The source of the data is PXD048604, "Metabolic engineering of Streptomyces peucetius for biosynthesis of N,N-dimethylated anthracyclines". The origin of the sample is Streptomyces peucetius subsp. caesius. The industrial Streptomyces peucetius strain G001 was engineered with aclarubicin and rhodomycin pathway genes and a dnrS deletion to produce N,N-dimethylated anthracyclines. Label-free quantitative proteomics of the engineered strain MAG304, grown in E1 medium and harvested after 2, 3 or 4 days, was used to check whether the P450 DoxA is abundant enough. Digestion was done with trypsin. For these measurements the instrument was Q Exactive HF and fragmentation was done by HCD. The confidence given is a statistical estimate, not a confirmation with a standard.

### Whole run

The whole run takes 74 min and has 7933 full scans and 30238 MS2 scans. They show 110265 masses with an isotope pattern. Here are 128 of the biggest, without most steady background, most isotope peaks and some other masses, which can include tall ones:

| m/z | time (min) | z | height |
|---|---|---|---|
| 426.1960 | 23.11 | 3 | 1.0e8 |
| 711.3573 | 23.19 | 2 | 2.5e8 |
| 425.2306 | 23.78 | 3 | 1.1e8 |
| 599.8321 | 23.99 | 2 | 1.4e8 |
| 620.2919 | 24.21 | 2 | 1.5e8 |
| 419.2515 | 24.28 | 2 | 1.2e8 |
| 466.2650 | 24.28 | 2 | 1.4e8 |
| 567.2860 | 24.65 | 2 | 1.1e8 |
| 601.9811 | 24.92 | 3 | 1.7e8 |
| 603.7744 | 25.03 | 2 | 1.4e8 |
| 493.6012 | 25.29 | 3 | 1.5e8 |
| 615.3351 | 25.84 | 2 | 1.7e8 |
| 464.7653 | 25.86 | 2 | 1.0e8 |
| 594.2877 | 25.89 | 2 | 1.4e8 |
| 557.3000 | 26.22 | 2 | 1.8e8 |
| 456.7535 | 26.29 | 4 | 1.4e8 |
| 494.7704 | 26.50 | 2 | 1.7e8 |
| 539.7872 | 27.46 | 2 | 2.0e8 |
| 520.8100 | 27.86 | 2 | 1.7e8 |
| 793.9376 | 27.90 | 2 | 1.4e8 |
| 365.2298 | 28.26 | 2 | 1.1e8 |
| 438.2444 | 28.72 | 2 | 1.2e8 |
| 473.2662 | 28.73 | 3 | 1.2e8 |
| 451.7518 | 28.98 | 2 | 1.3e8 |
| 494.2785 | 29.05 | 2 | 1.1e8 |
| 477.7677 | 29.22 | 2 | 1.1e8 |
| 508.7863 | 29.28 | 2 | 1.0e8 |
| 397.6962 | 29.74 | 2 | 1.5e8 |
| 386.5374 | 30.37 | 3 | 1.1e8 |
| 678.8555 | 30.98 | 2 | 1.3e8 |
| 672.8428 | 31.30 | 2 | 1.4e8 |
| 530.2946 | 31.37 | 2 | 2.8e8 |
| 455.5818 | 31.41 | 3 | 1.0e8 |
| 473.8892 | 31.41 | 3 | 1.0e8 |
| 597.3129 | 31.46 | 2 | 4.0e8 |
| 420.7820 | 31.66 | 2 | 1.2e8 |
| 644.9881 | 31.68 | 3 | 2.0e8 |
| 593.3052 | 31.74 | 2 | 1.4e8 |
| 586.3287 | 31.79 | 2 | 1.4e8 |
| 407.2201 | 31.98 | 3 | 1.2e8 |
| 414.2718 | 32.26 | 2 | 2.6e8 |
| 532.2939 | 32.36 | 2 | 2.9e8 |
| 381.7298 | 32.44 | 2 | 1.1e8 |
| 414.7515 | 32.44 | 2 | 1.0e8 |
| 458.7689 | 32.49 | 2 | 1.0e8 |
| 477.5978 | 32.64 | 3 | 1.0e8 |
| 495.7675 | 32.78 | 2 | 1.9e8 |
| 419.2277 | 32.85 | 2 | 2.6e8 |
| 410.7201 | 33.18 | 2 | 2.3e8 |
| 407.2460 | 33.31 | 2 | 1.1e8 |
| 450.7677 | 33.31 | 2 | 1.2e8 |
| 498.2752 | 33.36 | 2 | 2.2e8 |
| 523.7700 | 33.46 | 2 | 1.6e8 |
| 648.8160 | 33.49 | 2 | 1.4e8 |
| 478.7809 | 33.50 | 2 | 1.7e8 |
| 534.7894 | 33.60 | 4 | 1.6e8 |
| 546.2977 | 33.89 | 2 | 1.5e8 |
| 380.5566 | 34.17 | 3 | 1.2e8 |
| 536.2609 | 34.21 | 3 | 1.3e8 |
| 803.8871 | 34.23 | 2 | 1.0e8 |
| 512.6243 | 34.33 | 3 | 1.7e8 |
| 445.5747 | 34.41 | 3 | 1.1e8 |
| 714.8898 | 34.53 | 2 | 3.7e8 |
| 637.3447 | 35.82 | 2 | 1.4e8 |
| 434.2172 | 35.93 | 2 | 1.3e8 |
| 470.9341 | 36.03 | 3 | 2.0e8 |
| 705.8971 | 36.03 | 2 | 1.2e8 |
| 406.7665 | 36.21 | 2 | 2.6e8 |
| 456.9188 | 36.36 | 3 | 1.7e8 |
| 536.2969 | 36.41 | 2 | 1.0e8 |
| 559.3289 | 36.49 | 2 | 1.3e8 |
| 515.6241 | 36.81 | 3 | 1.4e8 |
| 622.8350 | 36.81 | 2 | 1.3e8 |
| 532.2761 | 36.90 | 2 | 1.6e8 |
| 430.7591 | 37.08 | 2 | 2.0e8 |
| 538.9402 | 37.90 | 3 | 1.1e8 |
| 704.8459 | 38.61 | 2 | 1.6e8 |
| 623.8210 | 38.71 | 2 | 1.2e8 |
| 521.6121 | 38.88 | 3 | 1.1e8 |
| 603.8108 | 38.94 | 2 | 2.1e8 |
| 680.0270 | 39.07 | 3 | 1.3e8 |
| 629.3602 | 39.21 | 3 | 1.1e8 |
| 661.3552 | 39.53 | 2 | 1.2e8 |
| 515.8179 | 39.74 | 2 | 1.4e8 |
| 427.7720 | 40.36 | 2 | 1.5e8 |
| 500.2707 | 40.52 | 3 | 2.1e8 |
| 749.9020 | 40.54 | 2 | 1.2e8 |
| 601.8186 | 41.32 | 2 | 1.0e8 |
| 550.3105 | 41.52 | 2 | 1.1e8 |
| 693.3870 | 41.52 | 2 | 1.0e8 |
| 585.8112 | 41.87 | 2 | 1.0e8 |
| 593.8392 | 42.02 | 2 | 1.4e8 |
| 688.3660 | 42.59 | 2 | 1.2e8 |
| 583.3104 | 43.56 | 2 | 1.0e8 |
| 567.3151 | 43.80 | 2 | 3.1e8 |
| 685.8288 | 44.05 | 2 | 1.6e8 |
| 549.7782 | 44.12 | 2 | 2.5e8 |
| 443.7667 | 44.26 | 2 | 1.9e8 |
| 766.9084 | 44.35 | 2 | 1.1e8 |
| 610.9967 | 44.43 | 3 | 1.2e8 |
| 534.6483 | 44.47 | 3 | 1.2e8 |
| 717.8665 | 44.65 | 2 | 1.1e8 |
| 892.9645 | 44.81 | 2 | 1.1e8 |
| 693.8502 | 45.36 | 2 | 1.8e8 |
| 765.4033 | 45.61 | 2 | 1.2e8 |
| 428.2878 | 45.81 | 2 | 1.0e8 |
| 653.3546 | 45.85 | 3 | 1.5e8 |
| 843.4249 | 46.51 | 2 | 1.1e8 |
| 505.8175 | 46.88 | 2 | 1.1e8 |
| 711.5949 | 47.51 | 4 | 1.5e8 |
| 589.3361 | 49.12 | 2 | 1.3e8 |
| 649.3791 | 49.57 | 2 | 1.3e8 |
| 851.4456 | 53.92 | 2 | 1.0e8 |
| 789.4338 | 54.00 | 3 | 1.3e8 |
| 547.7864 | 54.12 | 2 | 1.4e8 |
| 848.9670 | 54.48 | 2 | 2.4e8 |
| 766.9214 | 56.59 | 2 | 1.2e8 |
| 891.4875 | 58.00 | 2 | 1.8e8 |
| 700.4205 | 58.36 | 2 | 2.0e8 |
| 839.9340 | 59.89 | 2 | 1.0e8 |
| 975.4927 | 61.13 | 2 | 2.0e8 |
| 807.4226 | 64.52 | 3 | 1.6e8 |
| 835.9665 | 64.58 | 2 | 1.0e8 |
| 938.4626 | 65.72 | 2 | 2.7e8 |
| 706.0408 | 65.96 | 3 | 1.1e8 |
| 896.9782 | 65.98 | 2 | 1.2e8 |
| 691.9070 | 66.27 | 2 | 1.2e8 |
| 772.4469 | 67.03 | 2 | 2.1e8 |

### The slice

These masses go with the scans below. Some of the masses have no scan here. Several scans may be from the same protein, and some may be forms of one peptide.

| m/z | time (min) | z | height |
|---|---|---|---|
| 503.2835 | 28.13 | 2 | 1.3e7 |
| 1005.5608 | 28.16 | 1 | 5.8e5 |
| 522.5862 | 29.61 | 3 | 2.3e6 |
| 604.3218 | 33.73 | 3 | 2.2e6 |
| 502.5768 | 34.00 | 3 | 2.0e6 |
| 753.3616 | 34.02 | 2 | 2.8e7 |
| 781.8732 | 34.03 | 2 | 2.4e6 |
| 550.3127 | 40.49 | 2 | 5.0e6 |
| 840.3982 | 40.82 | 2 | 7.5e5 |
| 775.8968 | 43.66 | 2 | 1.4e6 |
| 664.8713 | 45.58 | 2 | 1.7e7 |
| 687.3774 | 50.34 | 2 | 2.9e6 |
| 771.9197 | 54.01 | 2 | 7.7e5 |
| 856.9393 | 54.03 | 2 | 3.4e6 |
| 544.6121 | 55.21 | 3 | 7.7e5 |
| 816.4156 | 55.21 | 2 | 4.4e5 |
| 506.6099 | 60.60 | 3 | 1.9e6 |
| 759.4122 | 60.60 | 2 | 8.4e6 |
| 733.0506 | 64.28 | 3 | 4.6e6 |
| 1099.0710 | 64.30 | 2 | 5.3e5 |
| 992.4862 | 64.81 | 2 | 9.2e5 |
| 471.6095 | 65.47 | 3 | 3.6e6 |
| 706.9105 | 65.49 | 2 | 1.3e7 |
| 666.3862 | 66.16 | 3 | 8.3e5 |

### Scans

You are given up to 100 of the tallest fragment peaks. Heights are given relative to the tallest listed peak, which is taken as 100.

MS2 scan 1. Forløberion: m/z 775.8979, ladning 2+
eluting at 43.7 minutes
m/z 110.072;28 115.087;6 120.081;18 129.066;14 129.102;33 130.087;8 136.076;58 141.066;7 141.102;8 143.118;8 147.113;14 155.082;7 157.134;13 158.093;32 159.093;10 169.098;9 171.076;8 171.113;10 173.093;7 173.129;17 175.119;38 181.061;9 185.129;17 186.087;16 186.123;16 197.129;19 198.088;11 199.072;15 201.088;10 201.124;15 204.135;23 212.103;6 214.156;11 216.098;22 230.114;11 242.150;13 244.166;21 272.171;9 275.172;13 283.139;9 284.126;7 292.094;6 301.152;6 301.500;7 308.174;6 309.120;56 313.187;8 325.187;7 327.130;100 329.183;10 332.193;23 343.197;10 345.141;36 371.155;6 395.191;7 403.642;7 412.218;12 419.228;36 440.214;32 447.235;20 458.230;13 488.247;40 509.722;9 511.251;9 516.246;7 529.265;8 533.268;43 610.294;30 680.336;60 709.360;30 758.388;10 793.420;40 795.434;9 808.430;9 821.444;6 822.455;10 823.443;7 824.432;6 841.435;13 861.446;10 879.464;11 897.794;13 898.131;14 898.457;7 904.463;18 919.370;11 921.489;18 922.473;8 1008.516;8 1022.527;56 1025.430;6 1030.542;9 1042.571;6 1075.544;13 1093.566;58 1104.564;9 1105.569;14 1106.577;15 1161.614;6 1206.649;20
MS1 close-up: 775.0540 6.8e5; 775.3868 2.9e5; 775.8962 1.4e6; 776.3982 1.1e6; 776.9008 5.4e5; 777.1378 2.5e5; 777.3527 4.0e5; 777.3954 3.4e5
Annotated peaks: 147.113 (y1 +K); 204.135 (y2 +G); 275.172 (y3 +A); 332.193 (y4 +G); 419.228 (y5 +S); 533.268 (y6 +N); 680.336 (y7 +F); 793.420 (y8 +L); 921.489 (y9 +Q); 1022.527 (y10 +T); 1093.566 (y11 +A); 1206.649 (y12 +L); 345.141 (b3 +ESQ); 458.230 (b4 +L); 529.265 (b5 +A); 129.102 (y1-H2O); 130.087 (y1-NH3); 186.123 (y2-H2O); 516.246 (y6-NH3); 199.072 (b2-H2O); 327.130 (b3-H2O); 440.214 (b4-H2O); 511.251 (b5-H2O); 186.087 (internal-GAG); 198.088 (internal-SGA-H2O); 216.098 (internal-SGA); 283.139 (internal-ATQ-H2O); 301.152 (internal-ATQ); 313.187 (internal-QLA); 325.187 (internal-TQL-H2O); 329.183 (internal-SQL); 343.197 (internal-TQL); 120.081 (immonium F)
Suggested sequence: ESQLATQLFNSGAGK
Reliability: 99%
Alternative assignments: -
Probably co-isolated: AVHTAFGLDSDSDEAVVYGGTGR (3+), giving 171.113 (b2); 175.119 (y1); 308.174 (b3); 447.235 (y5); 610.294 (y6); 709.360 (y7); 808.430 (y8); 879.464 (y9); 1008.516 (y10)

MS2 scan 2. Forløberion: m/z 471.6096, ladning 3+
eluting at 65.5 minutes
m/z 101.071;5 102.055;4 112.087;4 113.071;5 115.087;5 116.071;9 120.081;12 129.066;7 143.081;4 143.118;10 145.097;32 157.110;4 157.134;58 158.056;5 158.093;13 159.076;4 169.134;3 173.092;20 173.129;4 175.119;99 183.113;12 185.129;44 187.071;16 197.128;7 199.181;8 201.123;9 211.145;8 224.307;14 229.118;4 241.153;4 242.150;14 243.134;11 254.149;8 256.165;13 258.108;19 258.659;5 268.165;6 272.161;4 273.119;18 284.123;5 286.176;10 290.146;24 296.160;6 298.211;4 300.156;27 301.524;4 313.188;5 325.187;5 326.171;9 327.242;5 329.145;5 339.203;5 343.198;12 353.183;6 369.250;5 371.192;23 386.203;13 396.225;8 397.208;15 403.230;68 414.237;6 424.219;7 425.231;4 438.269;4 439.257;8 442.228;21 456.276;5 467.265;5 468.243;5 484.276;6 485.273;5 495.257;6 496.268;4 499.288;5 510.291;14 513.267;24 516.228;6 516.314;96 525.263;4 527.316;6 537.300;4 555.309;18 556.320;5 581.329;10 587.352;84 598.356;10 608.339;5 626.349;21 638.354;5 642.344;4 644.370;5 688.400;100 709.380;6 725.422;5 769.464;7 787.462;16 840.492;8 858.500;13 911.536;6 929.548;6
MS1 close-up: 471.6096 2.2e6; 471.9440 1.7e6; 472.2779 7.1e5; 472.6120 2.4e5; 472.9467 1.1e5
Annotated peaks: 175.119 (y1 +R); 290.146 (y2 +D); 403.230 (y3 +L); 516.314 (y4 +L); 258.659 (y4^2); 587.352 (y5 +A); 688.400 (y6 +T); 787.462 (y7 +V); 858.500 (y8 +A); 929.548 (y9 +A); 185.129 (b2 +LA); 242.150 (b3 +G); 371.192 (b4 +E); 484.276 (b5 +L); 555.309 (b6 +A); 626.349 (b7 +A); 725.422 (b8 +V); 157.110 (y1-H2O); 158.093 (y1-NH3); 273.119 (y2-NH3); 386.203 (y3-NH3); 499.288 (y4-NH3); 769.464 (y7-H2O); 840.492 (y8-H2O); 911.536 (y9-H2O); 353.183 (b4-H2O); 537.300 (b6-H2O); 608.339 (b7-H2O); 157.134 (a2); 343.198 (a4); 527.316 (a6); 598.356 (a7); 101.071 (internal-AG-CO); 115.087 (internal-AA-CO); 129.066 (internal-AG); 143.081 (internal-AA); 145.097 (internal-TA-CO); 159.076 (internal-GE-CO); 173.092 (internal-TA); 173.129 (internal-VT-CO); 183.113 (internal-VT-H2O); 187.071 (internal-GE); 201.123 (internal-VT); 229.118 (internal-LD); 243.134 (internal-EL); 254.149 (internal-AVT-H2O); 256.165 (internal-LAA); 258.108 (internal-AGE); 268.165 (internal-TAL-H2O); 272.161 (internal-AVT); 286.176 (internal-TAL); 298.211 (internal-ALL); 300.156 (internal-GEL); 102.055 (immonium E); 112.087 (immonium R-NH3)
Suggested sequence: LAGELAAVTALLDR
Reliability: 99%
Alternative assignments: -
Source protein: ATP synthase subunit delta (atpH, A0ABY6IBP6)

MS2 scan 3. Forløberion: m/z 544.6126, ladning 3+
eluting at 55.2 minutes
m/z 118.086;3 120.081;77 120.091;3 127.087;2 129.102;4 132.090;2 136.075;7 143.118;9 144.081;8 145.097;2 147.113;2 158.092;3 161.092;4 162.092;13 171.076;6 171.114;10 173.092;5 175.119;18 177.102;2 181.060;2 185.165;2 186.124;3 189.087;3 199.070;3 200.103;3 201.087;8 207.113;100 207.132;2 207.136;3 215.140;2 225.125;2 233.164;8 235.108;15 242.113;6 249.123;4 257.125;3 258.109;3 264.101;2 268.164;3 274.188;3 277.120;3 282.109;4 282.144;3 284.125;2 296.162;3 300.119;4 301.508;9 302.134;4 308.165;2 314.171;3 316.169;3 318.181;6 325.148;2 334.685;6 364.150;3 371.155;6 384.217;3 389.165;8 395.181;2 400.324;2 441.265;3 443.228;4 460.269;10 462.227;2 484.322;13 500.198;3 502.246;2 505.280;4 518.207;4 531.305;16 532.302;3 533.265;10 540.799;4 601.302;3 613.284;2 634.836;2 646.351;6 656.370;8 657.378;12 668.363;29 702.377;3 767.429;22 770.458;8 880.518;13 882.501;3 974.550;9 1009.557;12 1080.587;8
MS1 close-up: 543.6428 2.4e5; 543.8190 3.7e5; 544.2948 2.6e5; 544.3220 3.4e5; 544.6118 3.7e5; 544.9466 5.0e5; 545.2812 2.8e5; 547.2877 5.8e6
Annotated peaks: 175.119 (y1 +R); 274.188 (y2 +V); 460.269 (y3 +W); 531.305 (y4 +A); 668.363 (y5 +H); 334.685 (y5^2); 767.429 (y6 +V); 384.217 (y6^2); 880.518 (y7 +I); 1009.557 (y8 +E); 505.280 (y8^2); 1080.587 (y9 +A); 540.799 (y9^2); 634.836 (y11^2 +ST); 235.108 (b2 +SF); 364.150 (b3 +E); 158.092 (y1-NH3); 207.113 (a2); 145.097 (internal-TA-CO); 161.092 (internal-ST-CO); 171.076 (internal-ST-H2O); 173.092 (internal-TA); 189.087 (internal-ST); 201.087 (internal-AE); 249.123 (internal-FE-CO); 277.120 (internal-FE); 284.125 (internal-TAE-H2O); 296.162 (internal-AEI-H2O); 302.134 (internal-TAE); 314.171 (internal-AEI); 389.165 (internal-ESTA); 395.181 (internal-HAW); 120.081 (immonium F)
Suggested sequence: SFESTAEIVHAWVR
Reliability: 99%
Alternative assignments: -

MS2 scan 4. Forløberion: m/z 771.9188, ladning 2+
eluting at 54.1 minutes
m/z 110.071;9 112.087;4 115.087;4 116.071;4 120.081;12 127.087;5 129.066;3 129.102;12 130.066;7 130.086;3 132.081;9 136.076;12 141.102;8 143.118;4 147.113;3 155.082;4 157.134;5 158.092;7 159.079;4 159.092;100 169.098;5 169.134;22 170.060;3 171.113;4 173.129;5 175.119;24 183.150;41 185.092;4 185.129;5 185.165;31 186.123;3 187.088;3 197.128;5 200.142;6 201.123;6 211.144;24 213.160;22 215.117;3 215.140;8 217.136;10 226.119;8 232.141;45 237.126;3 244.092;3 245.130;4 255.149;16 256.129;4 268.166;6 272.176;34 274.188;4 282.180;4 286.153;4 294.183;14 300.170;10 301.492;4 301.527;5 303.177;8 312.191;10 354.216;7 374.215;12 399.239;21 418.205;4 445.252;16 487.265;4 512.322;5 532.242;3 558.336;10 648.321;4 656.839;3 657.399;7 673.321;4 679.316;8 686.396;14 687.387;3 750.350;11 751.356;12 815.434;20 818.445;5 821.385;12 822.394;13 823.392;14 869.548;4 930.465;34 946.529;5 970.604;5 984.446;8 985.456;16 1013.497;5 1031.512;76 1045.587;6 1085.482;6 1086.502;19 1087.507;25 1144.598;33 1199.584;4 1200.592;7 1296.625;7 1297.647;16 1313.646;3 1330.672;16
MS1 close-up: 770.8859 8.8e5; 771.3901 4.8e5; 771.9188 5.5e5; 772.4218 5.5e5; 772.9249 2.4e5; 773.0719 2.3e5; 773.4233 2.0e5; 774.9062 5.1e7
Annotated peaks: 175.119 (y1 +R); 232.141 (y2 +G); 303.177 (y3 +A); 374.215 (y4 +A); 445.252 (y5 +A); 558.336 (y6 +L); 686.396 (y7 +Q); 815.434 (y8 +E); 930.465 (y9 +D); 1031.512 (y10 +T); 1144.598 (y11 +L); 1330.672 (y12 +W); 213.160 (b2 +LV); 399.239 (b3 +W); 512.322 (b4 +L); 158.092 (y1-NH3); 215.117 (y2-NH3); 286.153 (y3-NH3); 1013.497 (y10-H2O); 1313.646 (y12-NH3); 656.839 (y12-H2O^2); 185.165 (a2); 129.066 (internal-AG); 157.134 (internal-LA-CO); 185.129 (internal-LA); 197.128 (internal-LT-H2O); 215.140 (internal-LT); 272.176 (internal-WL-CO); 300.170 (internal-WL); 112.087 (immonium R-NH3); 159.092 (immonium W)
Suggested sequence: LVWLTDEQLAAAGR
Reliability: 99%
Alternative assignments: -
Source protein: 4-alpha-glucanotransferase (malQ, A0ABY6I845)

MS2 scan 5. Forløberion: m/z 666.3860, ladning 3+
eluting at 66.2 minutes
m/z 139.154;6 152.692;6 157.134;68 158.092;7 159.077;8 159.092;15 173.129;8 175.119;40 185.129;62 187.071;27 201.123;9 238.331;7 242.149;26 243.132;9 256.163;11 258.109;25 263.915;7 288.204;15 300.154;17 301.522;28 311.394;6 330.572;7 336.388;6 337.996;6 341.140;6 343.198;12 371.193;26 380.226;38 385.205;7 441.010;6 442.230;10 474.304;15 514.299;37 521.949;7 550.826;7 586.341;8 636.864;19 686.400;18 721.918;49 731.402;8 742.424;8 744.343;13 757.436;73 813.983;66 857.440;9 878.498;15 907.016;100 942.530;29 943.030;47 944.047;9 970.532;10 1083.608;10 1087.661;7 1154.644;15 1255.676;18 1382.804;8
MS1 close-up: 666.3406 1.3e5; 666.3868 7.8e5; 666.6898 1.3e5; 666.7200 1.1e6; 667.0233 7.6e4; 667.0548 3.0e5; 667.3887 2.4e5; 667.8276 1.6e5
Relative to scan 2, this peptide measures about 584.33 Da heavier. The peaks in common include that scan's b2, b3, b4 and y1. Shifted by that mass, divided by the ion's charge: that scan's y4^2 to 550.826 (y9^2 here).
Annotated peaks: 175.119 (y1 +R); 288.204 (y2 +L); 474.304 (y4 +VS); 380.226 (y6^2 +RE); 550.826 (y9^2 +LLD); 586.341 (y10^2 +A); 636.864 (y11^2 +T); 686.400 (y12^2 +V); 721.918 (y13^2 +A); 757.436 (y14^2 +A); 813.983 (y15^2 +L); 878.498 (y16^2 +E); 907.016 (y17^2 +G); 942.530 (y18^2 +A); 185.129 (b2 +LA); 242.149 (b3 +G); 371.193 (b4 +E); 158.092 (y1-NH3); 742.424 (y6-NH3); 857.440 (y7-NH3); 970.532 (y8-NH3); 1083.608 (y9-NH3); 1154.644 (y10-NH3); 157.134 (a2); 343.198 (a4); 159.077 (internal-GE-CO); 173.129 (internal-VT-CO); 187.071 (internal-GE); 201.123 (internal-VT); 243.132 (internal-EL); 256.163 (internal-LAA); 258.109 (internal-AGE); 300.154 (internal-GEL); 385.205 (internal-ELAA); 943.030 (y18^2 iso1)
Suggested sequence: LAGELAAVTALLDREVSLR
Reliability: 99%
Alternative assignments: -
Source protein: ATP synthase subunit delta (atpH, A0ABY6IBP6)

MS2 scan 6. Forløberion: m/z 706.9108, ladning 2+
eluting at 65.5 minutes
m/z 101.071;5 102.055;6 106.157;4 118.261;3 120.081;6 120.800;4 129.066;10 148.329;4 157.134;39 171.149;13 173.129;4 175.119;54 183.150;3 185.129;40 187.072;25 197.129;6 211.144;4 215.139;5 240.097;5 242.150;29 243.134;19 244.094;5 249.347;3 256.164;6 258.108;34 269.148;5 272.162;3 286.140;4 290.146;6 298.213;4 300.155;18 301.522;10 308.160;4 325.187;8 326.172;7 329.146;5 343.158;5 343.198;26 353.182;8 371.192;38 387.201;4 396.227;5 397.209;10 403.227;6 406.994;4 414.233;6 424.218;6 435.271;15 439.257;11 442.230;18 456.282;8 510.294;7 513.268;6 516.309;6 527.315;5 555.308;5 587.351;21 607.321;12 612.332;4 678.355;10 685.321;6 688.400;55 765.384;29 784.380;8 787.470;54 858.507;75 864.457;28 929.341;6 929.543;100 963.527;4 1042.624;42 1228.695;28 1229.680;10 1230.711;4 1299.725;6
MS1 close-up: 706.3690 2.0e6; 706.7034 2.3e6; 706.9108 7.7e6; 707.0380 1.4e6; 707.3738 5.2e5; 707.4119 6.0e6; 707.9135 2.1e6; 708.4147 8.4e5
The same neutral mass as scan 2, at another charge and at about the same time. Shared peaks include scan 2's y2, y3, y4, y5, y6, y7, y8 and y9.
Annotated peaks: 175.119 (y1 +R); 290.146 (y2 +D); 403.227 (y3 +L); 516.309 (y4 +L); 587.351 (y5 +A); 688.400 (y6 +T); 787.470 (y7 +V); 858.507 (y8 +A); 929.543 (y9 +A); 1042.624 (y10 +L); 1228.695 (y12 +GE); 1299.725 (y13 +A); 185.129 (b2 +LA); 242.150 (b3 +G); 371.192 (b4 +E); 555.308 (b6 +LA); 353.182 (b4-H2O); 157.134 (a2); 343.198 (a4); 527.315 (a6); 101.071 (internal-AG-CO); 129.066 (internal-AG); 187.072 (internal-GE); 215.139 (internal-EL-CO); 240.097 (internal-AGE-H2O); 243.134 (internal-EL); 256.164 (internal-LAA); 258.108 (internal-AGE); 272.162 (internal-AVT); 298.213 (internal-ALL); 300.155 (internal-GEL); 102.055 (immonium E)
Suggested sequence: LAGELAAVTALLDR
Reliability: 99%
Alternative assignments: -
Source protein: ATP synthase subunit delta (atpH, A0ABY6IBP6)
Probably co-isolated: VVDGAGNAVLEQVVSAGDIFR (3+), giving 435.271 (y3); 442.230 (b5); 607.321 (y5); 678.355 (y6); 765.384 (y7); 864.457 (y8); 963.527 (y9)

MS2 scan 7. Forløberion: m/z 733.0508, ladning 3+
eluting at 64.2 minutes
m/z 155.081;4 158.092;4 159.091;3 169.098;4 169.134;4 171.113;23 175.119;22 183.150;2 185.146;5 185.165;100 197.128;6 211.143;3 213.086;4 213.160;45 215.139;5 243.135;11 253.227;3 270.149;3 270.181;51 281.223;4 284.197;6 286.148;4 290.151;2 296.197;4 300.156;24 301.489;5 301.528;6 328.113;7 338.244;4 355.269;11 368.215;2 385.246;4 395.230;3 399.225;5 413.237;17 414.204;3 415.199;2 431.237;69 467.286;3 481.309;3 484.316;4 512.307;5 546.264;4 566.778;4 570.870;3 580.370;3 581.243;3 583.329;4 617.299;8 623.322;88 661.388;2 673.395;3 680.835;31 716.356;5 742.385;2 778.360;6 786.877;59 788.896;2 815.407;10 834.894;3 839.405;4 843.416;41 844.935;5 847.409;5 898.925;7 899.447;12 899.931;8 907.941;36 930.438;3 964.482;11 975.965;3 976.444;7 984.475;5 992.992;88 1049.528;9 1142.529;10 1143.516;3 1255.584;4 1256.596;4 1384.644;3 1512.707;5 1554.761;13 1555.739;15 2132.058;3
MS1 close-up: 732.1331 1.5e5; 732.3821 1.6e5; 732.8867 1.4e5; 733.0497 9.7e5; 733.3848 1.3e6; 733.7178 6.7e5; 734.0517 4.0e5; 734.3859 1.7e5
Annotated peaks: 175.119 (y1 +R); 431.237 (y3 +QQ); 546.264 (y4 +D); 617.299 (y5 +A); 847.409 (y7 +MV); 976.444 (y8 +E); 566.778 (y9^2 +R); 623.322 (y10^2 +I); 680.835 (y11^2 +D); 786.877 (y13^2 +PD); 843.416 (y14^2 +L); 907.941 (y15^2 +E); 964.482 (y16^2 +L); 992.992 (y17^2 +G); 1049.528 (y18^2 +L); 213.160 (b2 +VL); 270.181 (b3 +G); 512.307 (b5 +LE); 158.092 (y1-NH3); 286.148 (y2-NH3); 414.204 (y3-NH3); 415.199 (y7-H2O^2); 778.360 (y13-NH3^2); 834.894 (y14-NH3^2); 898.925 (y15-H2O^2); 984.475 (y17-NH3^2); 185.165 (a2); 484.316 (a5); 171.113 (internal-LG); 183.150 (internal-LP-CO); 211.143 (internal-LP); 213.086 (internal-PD); 215.139 (internal-LE-CO); 243.135 (internal-LE); 284.197 (internal-LGL); 300.156 (internal-GLE); 328.113 (internal-PDD); 413.237 (internal-LGLE)
Suggested sequence: VLGLELPDDIREMVADQQR
Reliability: 99%
Alternative assignments: -

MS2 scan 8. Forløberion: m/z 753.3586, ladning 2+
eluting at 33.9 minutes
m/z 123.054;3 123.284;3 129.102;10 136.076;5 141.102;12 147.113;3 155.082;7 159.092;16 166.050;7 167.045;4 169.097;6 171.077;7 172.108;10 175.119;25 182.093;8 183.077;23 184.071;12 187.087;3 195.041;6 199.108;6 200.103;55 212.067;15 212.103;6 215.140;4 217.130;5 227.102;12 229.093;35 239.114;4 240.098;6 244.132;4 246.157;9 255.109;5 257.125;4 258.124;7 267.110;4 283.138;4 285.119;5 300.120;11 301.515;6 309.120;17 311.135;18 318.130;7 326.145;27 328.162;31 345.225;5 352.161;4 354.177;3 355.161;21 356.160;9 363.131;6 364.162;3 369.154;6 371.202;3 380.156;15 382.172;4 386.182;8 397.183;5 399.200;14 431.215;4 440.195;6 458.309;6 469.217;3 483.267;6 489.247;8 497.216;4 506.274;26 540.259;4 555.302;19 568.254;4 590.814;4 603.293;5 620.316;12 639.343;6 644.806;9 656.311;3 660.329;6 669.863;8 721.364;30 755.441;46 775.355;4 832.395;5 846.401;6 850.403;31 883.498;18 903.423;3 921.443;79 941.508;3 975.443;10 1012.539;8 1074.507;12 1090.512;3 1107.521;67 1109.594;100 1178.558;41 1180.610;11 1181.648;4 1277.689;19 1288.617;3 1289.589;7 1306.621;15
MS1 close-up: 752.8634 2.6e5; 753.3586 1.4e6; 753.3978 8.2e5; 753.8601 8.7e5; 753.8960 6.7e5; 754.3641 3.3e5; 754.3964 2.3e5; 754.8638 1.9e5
Annotated peaks: 175.119 (y1 +R); 246.157 (y2 +A); 506.274 (y4 +PY); 620.316 (y5 +N); 721.364 (y6 +T); 850.403 (y7 +E); 921.443 (y8 +A); 1107.521 (y9 +W); 1178.558 (y10 +A); 1306.621 (y11 +Q); 200.103 (b2 +AQ); 328.162 (b3 +Q); 399.200 (b4 +A); 656.311 (b6 +WA); 489.247 (y4-NH3); 603.293 (y5-NH3); 832.395 (y7-H2O); 1288.617 (y11-H2O); 1289.589 (y11-NH3); 644.806 (y11-H2O^2); 182.093 (b2-H2O); 183.077 (b2-NH3); 311.135 (b3-NH3); 382.172 (b4-NH3); 568.254 (b5-NH3); 172.108 (a2); 371.202 (a4); 212.103 (internal-NP); 257.125 (internal-QQ); 258.124 (internal-AW); 386.182 (internal-QAW); 136.076 (immonium Y); 159.092 (immonium W)
Suggested sequence: AQQAWAETNPYAR
Reliability: 99%
Alternative assignments: -

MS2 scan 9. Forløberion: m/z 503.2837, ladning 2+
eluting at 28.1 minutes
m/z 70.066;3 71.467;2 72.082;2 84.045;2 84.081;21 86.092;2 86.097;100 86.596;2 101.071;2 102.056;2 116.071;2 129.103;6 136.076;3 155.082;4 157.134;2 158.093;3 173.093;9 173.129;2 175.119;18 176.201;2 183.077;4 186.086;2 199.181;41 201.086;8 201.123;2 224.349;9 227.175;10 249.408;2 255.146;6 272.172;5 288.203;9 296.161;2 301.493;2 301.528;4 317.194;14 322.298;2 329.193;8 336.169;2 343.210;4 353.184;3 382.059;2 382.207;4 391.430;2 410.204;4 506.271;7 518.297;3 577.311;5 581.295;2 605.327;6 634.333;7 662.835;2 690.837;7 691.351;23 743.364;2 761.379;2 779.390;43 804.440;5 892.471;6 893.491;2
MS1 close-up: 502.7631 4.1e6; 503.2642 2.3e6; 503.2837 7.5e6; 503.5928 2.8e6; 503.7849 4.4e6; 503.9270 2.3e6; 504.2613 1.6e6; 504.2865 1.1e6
Annotated peaks: 175.119 (y1 +R); 288.203 (y2 +L); 518.297 (y4 +TE); 605.327 (y5 +S); 779.390 (y7 +SS); 892.471 (y8 +L); 227.175 (b2 +IL); 158.093 (y1-NH3); 761.379 (y7-H2O); 199.181 (a2); 173.129 (internal-LS-CO); 201.123 (internal-LS); 84.045 (immonium E-H2O); 86.097 (immonium L/I); 102.056 (immonium E)
Suggested sequence: ILSSSTELR
Reliability: 99%
Alternative assignments: -
Source protein: ATP synthase subunit delta (atpH, A0ABY6IBP6)

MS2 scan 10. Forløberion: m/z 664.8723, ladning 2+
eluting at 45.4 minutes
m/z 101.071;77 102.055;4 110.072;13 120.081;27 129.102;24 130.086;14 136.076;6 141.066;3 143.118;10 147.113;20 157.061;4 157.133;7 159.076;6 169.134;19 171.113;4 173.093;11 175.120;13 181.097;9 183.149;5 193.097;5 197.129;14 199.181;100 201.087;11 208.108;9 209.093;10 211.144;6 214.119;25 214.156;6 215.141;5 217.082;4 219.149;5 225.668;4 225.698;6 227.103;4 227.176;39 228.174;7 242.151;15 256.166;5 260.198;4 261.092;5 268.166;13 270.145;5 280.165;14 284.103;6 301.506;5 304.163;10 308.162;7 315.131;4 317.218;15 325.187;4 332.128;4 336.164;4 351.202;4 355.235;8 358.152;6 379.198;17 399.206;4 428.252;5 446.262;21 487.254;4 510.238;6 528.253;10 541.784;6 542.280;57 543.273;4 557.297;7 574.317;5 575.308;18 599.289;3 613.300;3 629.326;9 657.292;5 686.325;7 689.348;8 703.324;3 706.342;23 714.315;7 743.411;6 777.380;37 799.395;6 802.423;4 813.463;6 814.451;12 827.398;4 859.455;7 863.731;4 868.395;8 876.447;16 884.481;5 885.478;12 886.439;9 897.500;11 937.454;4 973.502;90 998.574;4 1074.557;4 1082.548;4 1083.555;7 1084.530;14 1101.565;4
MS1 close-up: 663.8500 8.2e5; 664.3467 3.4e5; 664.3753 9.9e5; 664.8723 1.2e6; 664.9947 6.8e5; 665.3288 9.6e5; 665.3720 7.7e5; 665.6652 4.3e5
Annotated peaks: no ion series assigned
Suggested sequence: unknown

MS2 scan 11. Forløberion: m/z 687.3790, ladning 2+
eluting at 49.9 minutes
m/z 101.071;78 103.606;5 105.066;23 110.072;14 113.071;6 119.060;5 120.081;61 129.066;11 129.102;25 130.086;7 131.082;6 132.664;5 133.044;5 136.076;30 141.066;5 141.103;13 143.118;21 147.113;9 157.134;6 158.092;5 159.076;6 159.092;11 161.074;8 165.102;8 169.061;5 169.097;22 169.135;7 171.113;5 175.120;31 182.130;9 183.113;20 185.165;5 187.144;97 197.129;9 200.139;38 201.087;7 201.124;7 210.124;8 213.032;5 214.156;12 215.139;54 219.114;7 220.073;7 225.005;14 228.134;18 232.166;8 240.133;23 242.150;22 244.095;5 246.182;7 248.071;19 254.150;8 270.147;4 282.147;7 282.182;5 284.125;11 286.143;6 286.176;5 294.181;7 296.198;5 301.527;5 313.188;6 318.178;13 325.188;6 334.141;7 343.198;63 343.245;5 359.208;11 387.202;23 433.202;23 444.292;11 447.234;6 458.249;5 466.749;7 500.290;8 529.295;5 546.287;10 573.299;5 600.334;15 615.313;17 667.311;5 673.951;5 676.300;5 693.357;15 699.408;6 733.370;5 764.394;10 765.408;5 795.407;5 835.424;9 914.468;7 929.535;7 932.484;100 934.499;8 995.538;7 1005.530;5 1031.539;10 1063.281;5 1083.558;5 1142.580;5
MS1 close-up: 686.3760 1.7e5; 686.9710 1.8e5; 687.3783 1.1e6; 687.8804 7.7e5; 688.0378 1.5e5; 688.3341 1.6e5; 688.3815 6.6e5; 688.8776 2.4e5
Annotated peaks: 147.113 (y1 +K); 318.178 (y3 +GN); 433.202 (y4 +D); 546.287 (y5 +I); 693.357 (y6 +F); 764.394 (y7 +A); 835.424 (y8 +A); 932.484 (y9 +P); 466.749 (y9^2); 215.139 (b2 +TL); 343.198 (b3 +Q); 129.102 (y1-H2O); 130.086 (y1-NH3); 914.468 (y9-H2O); 1142.580 (y11-NH3); 197.129 (b2-H2O); 325.188 (b3-H2O); 187.144 (a2); 240.133 (internal-PAA); 387.202 (internal-PAAF); 500.290 (internal-PAAFI); 615.313 (internal-PAAFID); 101.071 (immonium Q); 120.081 (immonium F)
Suggested sequence: TLQVPAAFIDGNK
Reliability: 99%
Alternative assignments: -

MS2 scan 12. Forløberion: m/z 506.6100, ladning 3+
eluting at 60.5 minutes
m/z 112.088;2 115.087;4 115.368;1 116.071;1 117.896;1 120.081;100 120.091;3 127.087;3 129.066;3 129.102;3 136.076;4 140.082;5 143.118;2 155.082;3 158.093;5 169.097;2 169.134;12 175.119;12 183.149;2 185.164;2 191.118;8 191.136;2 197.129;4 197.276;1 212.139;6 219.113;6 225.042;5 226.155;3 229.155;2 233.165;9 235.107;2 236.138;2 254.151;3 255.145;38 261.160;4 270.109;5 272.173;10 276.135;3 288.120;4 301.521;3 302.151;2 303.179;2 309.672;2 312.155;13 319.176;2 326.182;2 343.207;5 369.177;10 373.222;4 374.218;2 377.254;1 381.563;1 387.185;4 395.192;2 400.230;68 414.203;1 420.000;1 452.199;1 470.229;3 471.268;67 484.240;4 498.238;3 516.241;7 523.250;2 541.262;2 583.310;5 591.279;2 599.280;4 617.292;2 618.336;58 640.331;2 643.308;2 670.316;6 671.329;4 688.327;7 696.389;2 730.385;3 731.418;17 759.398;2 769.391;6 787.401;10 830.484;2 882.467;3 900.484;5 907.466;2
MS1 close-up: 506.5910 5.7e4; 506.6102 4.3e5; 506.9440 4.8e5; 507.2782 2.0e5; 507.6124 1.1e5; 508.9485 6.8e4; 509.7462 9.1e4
Annotated peaks: 175.119 (y1 +R); 272.173 (y2 +P); 343.207 (y3 +A); 400.230 (y4 +G); 471.268 (y5 +A); 236.138 (y5^2); 618.336 (y6 +F); 309.672 (y6^2); 731.418 (y7 +L); 830.484 (y8 +V); 302.151 (b3 +FGP); 516.241 (b5 +VD); 617.292 (b6 +T); 688.327 (b7 +A); 787.401 (b8 +V); 900.484 (b9 +L); 158.093 (y1-NH3); 255.145 (y2-NH3); 326.182 (y3-NH3); 498.238 (b5-H2O); 599.280 (b6-H2O); 670.316 (b7-H2O); 769.391 (b8-H2O); 882.467 (b9-H2O); 127.087 (internal-GP-CO); 129.066 (internal-AG); 155.082 (internal-GP); 169.097 (internal-AP); 169.134 (internal-PV-CO); 191.118 (internal-FA-CO); 197.129 (internal-PV); 219.113 (internal-FA); 233.165 (internal-LF-CO); 254.151 (internal-GPV); 261.160 (internal-LF); 270.109 (internal-DTA-H2O); 276.135 (internal-FAG); 288.120 (internal-DTA); 312.155 (internal-PVD); 369.177 (internal-GPVD); 387.185 (internal-VDTA); 484.240 (internal-PVDTA); 583.310 (internal-PVDTAV); 112.088 (immonium R-NH3); 120.081 (immonium F)
Suggested sequence: FGPVDTAVLFAGAPR
Reliability: 99%
Alternative assignments: -

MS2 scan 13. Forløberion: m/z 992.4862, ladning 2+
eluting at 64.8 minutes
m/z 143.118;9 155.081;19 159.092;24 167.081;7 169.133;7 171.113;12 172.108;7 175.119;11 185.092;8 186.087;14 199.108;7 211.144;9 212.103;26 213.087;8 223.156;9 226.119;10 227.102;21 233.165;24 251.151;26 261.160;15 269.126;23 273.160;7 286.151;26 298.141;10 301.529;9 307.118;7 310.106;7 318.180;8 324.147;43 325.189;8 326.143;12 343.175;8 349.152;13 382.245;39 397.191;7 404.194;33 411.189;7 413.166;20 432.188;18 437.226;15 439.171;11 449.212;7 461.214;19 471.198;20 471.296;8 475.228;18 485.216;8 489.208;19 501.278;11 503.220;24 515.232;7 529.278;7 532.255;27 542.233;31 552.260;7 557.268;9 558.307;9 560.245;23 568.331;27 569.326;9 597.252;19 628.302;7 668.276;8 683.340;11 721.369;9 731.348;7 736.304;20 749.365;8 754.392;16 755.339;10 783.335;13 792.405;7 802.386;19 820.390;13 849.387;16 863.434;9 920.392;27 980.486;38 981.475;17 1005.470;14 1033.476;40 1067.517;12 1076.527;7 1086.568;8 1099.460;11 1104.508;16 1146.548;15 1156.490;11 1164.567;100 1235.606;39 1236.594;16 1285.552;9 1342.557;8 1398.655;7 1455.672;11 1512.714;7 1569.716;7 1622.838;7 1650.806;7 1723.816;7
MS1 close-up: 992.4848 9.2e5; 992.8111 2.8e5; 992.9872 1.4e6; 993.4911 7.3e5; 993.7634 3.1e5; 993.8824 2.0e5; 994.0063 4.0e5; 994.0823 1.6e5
Annotated peaks: 382.245 (y3 +HLL); 568.331 (y4 +W); 683.340 (y5 +D); 754.392 (y6 +A); 980.486 (y8 +PE); 1067.517 (y9 +S); 1164.567 (y10 +P); 1235.606 (y11 +A); 1398.655 (y12 +Y); 1455.672 (y13 +G); 1512.714 (y14 +G); 1569.716 (y15 +G); 1723.816 (y17 +GP); 261.160 (b2 +FL); 318.180 (b3 +G); 529.278 (b6 +PGG); 749.365 (b8 +GY); 820.390 (b9 +A); 1146.548 (y10-H2O); 731.348 (b8-H2O); 802.386 (b9-H2O); 233.165 (a2); 721.369 (a8); 792.405 (a9); 212.103 (internal-GPG); 269.126 (internal-GPGG); 298.141 (internal-PEA); 325.189 (internal-LGPG); 349.152 (internal-GGYA); 411.189 (internal-PSPE); 413.166 (internal-PEAD); 432.188 (internal-PGGGY); 439.171 (internal-DWH); 552.260 (internal-DWHL); 597.252 (internal-PSPEAD); 736.304 (internal-PEADWH); 159.092 (immonium W)
Suggested sequence: FLGPGGGYAPSPEADWHLL
Reliability: 99%
Alternative assignments: -

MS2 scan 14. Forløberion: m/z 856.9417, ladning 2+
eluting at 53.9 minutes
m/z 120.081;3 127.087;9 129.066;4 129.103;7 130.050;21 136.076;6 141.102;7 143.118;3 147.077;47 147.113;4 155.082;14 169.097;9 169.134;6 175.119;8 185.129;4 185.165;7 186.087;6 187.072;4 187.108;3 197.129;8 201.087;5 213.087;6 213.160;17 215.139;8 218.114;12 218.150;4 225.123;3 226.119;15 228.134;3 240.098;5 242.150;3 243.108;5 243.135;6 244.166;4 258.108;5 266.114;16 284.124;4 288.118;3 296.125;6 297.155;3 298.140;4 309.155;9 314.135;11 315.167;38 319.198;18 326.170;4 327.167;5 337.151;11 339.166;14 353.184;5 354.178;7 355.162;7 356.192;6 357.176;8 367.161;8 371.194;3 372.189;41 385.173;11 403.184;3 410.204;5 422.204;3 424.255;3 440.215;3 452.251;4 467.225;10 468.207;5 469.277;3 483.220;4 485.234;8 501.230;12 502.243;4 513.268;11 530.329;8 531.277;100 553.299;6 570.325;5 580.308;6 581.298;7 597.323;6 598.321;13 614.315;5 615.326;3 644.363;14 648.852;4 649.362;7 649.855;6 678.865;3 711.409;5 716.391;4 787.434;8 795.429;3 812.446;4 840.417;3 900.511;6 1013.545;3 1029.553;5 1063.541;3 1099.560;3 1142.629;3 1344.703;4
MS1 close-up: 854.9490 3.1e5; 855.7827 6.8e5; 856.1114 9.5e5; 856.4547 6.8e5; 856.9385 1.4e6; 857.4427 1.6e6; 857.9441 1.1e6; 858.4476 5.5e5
Annotated peaks: 147.077 (y1 +Q); 218.114 (y2 +A); 315.167 (y3 +P); 372.189 (y4 +G); 501.230 (y5 +E); 614.315 (y6 +I); 243.135 (b2 +EI); 357.176 (b3 +N); 485.234 (b5 +AG); 598.321 (b6 +L); 711.409 (b7 +L); 812.446 (b8 +T); 1099.560 (b11 +SEA); 129.066 (y1-H2O); 130.050 (y1-NH3); 201.087 (y2-NH3); 297.155 (y3-H2O); 298.140 (y3-NH3); 354.178 (y4-H2O); 355.162 (y4-NH3); 483.220 (y5-H2O); 225.123 (b2-H2O); 339.166 (b3-H2O); 410.204 (b4-H2O); 467.225 (b5-H2O); 468.207 (b5-NH3); 580.308 (b6-H2O); 581.298 (b6-NH3); 795.429 (b8-NH3); 215.139 (a2); 570.325 (a6); 226.119 (internal-GPA); 242.150 (internal-AGL); 243.108 (internal-NAG); 266.114 (internal-EGP-H2O); 284.124 (internal-EGP); 288.118 (internal-SEA); 356.192 (internal-INAG); 371.194 (internal-AIEG)
Suggested sequence: EINAGLLTSEAIEGPAQ
Reliability: 99%
Alternative assignments: -
Source protein: DNA-directed RNA polymerase subunit omega (rpoZ, A0ABY6I260)

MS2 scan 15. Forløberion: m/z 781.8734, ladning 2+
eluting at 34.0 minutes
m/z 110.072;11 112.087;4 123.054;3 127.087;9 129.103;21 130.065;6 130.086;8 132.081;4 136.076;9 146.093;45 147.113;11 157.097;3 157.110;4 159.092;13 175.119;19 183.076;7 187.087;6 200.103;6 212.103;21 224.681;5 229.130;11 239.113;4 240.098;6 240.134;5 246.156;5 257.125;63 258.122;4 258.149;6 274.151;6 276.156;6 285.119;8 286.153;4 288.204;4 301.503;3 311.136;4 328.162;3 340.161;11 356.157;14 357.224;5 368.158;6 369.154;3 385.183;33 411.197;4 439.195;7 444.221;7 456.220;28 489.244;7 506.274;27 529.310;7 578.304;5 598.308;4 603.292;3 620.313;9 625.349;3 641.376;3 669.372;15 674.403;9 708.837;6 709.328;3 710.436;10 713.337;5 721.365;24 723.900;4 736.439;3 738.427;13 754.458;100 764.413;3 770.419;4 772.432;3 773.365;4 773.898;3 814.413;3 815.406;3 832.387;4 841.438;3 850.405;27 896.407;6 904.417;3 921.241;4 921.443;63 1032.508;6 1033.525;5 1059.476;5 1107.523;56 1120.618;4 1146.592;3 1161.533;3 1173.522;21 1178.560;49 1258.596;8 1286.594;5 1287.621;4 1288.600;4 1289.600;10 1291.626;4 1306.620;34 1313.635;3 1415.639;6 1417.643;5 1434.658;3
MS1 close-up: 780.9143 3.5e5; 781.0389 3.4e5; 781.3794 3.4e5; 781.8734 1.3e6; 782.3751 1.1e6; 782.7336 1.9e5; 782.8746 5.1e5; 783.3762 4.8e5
Compared with scan 8, this peptide measures about 57.03 Da heavier. Shared peaks include scan 8's y4, y5, y6, y7, y8, y9, y10 and y11. Moved by the same mass: scan 8's b3 to 385.183, b4 to 456.220, b6 to 713.337.
Annotated peaks: 175.119 (y1 +R); 246.156 (y2 +A); 506.274 (y4 +PY); 620.313 (y5 +N); 721.365 (y6 +T); 850.405 (y7 +E); 921.443 (y8 +A); 1107.523 (y9 +W); 1178.560 (y10 +A); 1306.620 (y11 +Q); 257.125 (b2 +(cam)-AQ); 385.183 (b3 +Q); 456.220 (b4 +A); 713.337 (b6 +WA); 157.110 (y1-H2O); 489.244 (y4-NH3); 603.292 (y5-NH3); 904.417 (y8-NH3); 1161.533 (y10-NH3); 1288.600 (y11-H2O); 1289.600 (y11-NH3); 1417.643 (y12-NH3); 708.837 (y12-H2O^2); 709.328 (y12-NH3^2); 239.113 (b2-H2O); 240.098 (b2-NH3); 368.158 (b3-NH3); 439.195 (b4-NH3); 229.130 (a2); 773.365 (p-NH3^2); 200.103 (internal-QA); 212.103 (internal-NP); 258.122 (internal-AW); 328.162 (internal-QQA); 112.087 (immonium R-NH3); 136.076 (immonium Y); 159.092 (immonium W)
Suggested sequence: (cam)-AQQAWAETNPYAR
Reliability: 65%
Alternative assignments: -

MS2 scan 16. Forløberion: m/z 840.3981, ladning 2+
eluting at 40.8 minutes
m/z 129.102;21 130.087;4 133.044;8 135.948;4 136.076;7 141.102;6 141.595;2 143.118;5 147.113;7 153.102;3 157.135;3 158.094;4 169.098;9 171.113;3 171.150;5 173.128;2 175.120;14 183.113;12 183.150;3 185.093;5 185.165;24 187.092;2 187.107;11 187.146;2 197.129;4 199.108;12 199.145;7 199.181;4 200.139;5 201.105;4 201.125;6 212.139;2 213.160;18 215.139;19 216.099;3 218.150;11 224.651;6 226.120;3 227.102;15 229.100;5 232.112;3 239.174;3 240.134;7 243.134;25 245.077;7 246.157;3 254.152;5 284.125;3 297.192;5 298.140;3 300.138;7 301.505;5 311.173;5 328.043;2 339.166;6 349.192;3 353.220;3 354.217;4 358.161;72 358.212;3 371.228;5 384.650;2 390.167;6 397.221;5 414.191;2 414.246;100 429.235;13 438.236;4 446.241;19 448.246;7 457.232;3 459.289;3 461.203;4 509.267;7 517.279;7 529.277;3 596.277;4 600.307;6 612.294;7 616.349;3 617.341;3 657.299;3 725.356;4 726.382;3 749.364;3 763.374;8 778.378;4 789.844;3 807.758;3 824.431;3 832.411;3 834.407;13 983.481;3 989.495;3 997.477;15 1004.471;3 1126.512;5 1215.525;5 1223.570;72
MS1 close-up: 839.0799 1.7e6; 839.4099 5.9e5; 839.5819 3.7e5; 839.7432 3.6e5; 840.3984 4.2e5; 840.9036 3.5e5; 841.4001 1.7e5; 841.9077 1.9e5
Annotated peaks: 175.120 (y1 +R); 246.157 (y2 +A); 414.246 (y4 +PA); 529.277 (y5 +D); 600.307 (y6 +A); 763.374 (y7 +Y); 834.407 (y8 +A); 997.477 (y9 +Y); 1126.512 (y10 +E); 1223.570 (y11 +P); 612.294 (y11^2); 243.134 (b2 +IE); 358.161 (b3 +D); 457.232 (b4 +V); 158.094 (y1-NH3); 397.221 (y4-NH3); 215.139 (a2); 429.235 (a4); 141.102 (internal-PA-CO); 169.098 (internal-PA); 197.129 (internal-VP); 199.108 (internal-PE-CO); 227.102 (internal-PE); 240.134 (internal-PAA); 245.077 (internal-ED); 284.125 (internal-ADP); 390.167 (internal-PEY); 461.203 (internal-PEYA); 136.076 (immonium Y)
Suggested sequence: IEDVPEYAYADPAAR
Reliability: 99%
Alternative assignments: -
Source protein: 4-alpha-glucanotransferase (malQ, A0ABY6I845)

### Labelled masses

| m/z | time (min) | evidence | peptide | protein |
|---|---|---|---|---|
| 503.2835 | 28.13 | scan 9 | ILSSSTELR | atpH |
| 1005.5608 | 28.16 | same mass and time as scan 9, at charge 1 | ILSSSTELR | atpH |
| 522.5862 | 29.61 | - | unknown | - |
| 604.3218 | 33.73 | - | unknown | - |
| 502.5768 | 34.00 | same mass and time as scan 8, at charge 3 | AQQAWAETNPYAR | - |
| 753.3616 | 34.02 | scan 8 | AQQAWAETNPYAR | - |
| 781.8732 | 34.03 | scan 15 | (cam)-AQQAWAETNPYAR (uncertain) | - |
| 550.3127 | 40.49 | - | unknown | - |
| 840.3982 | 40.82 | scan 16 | IEDVPEYAYADPAAR | malQ |
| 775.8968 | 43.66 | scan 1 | ESQLATQLFNSGAGK | - |
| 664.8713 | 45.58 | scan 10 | unknown | - |
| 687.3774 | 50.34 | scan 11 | TLQVPAAFIDGNK | - |
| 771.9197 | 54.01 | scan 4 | LVWLTDEQLAAAGR | malQ |
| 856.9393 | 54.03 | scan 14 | EINAGLLTSEAIEGPAQ | rpoZ |
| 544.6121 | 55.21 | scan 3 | SFESTAEIVHAWVR | - |
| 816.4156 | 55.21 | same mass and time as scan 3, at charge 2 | SFESTAEIVHAWVR | - |
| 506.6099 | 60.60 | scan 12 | FGPVDTAVLFAGAPR | - |
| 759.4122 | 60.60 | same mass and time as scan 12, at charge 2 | FGPVDTAVLFAGAPR | - |
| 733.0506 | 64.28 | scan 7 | VLGLELPDDIREMVADQQR | - |
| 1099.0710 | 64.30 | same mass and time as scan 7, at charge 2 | VLGLELPDDIREMVADQQR | - |
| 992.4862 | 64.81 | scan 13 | FLGPGGGYAPSPEADWHLL | - |
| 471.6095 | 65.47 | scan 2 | LAGELAAVTALLDR | atpH |
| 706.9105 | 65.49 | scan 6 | LAGELAAVTALLDR | atpH |
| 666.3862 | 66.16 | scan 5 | LAGELAAVTALLDREVSLR | atpH |

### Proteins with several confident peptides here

- Scans 2, 5, 6 and 9: 3 peptides of ATP synthase subunit delta (atpH, A0ABY6IBP6). These scans cover residues 30-48 and 130-138 of its 271 residues.
- Scans 4 and 16: 2 peptides of 4-alpha-glucanotransferase (malQ, A0ABY6I845). These scans cover residues 269-283 and 396-409 of its 743 residues.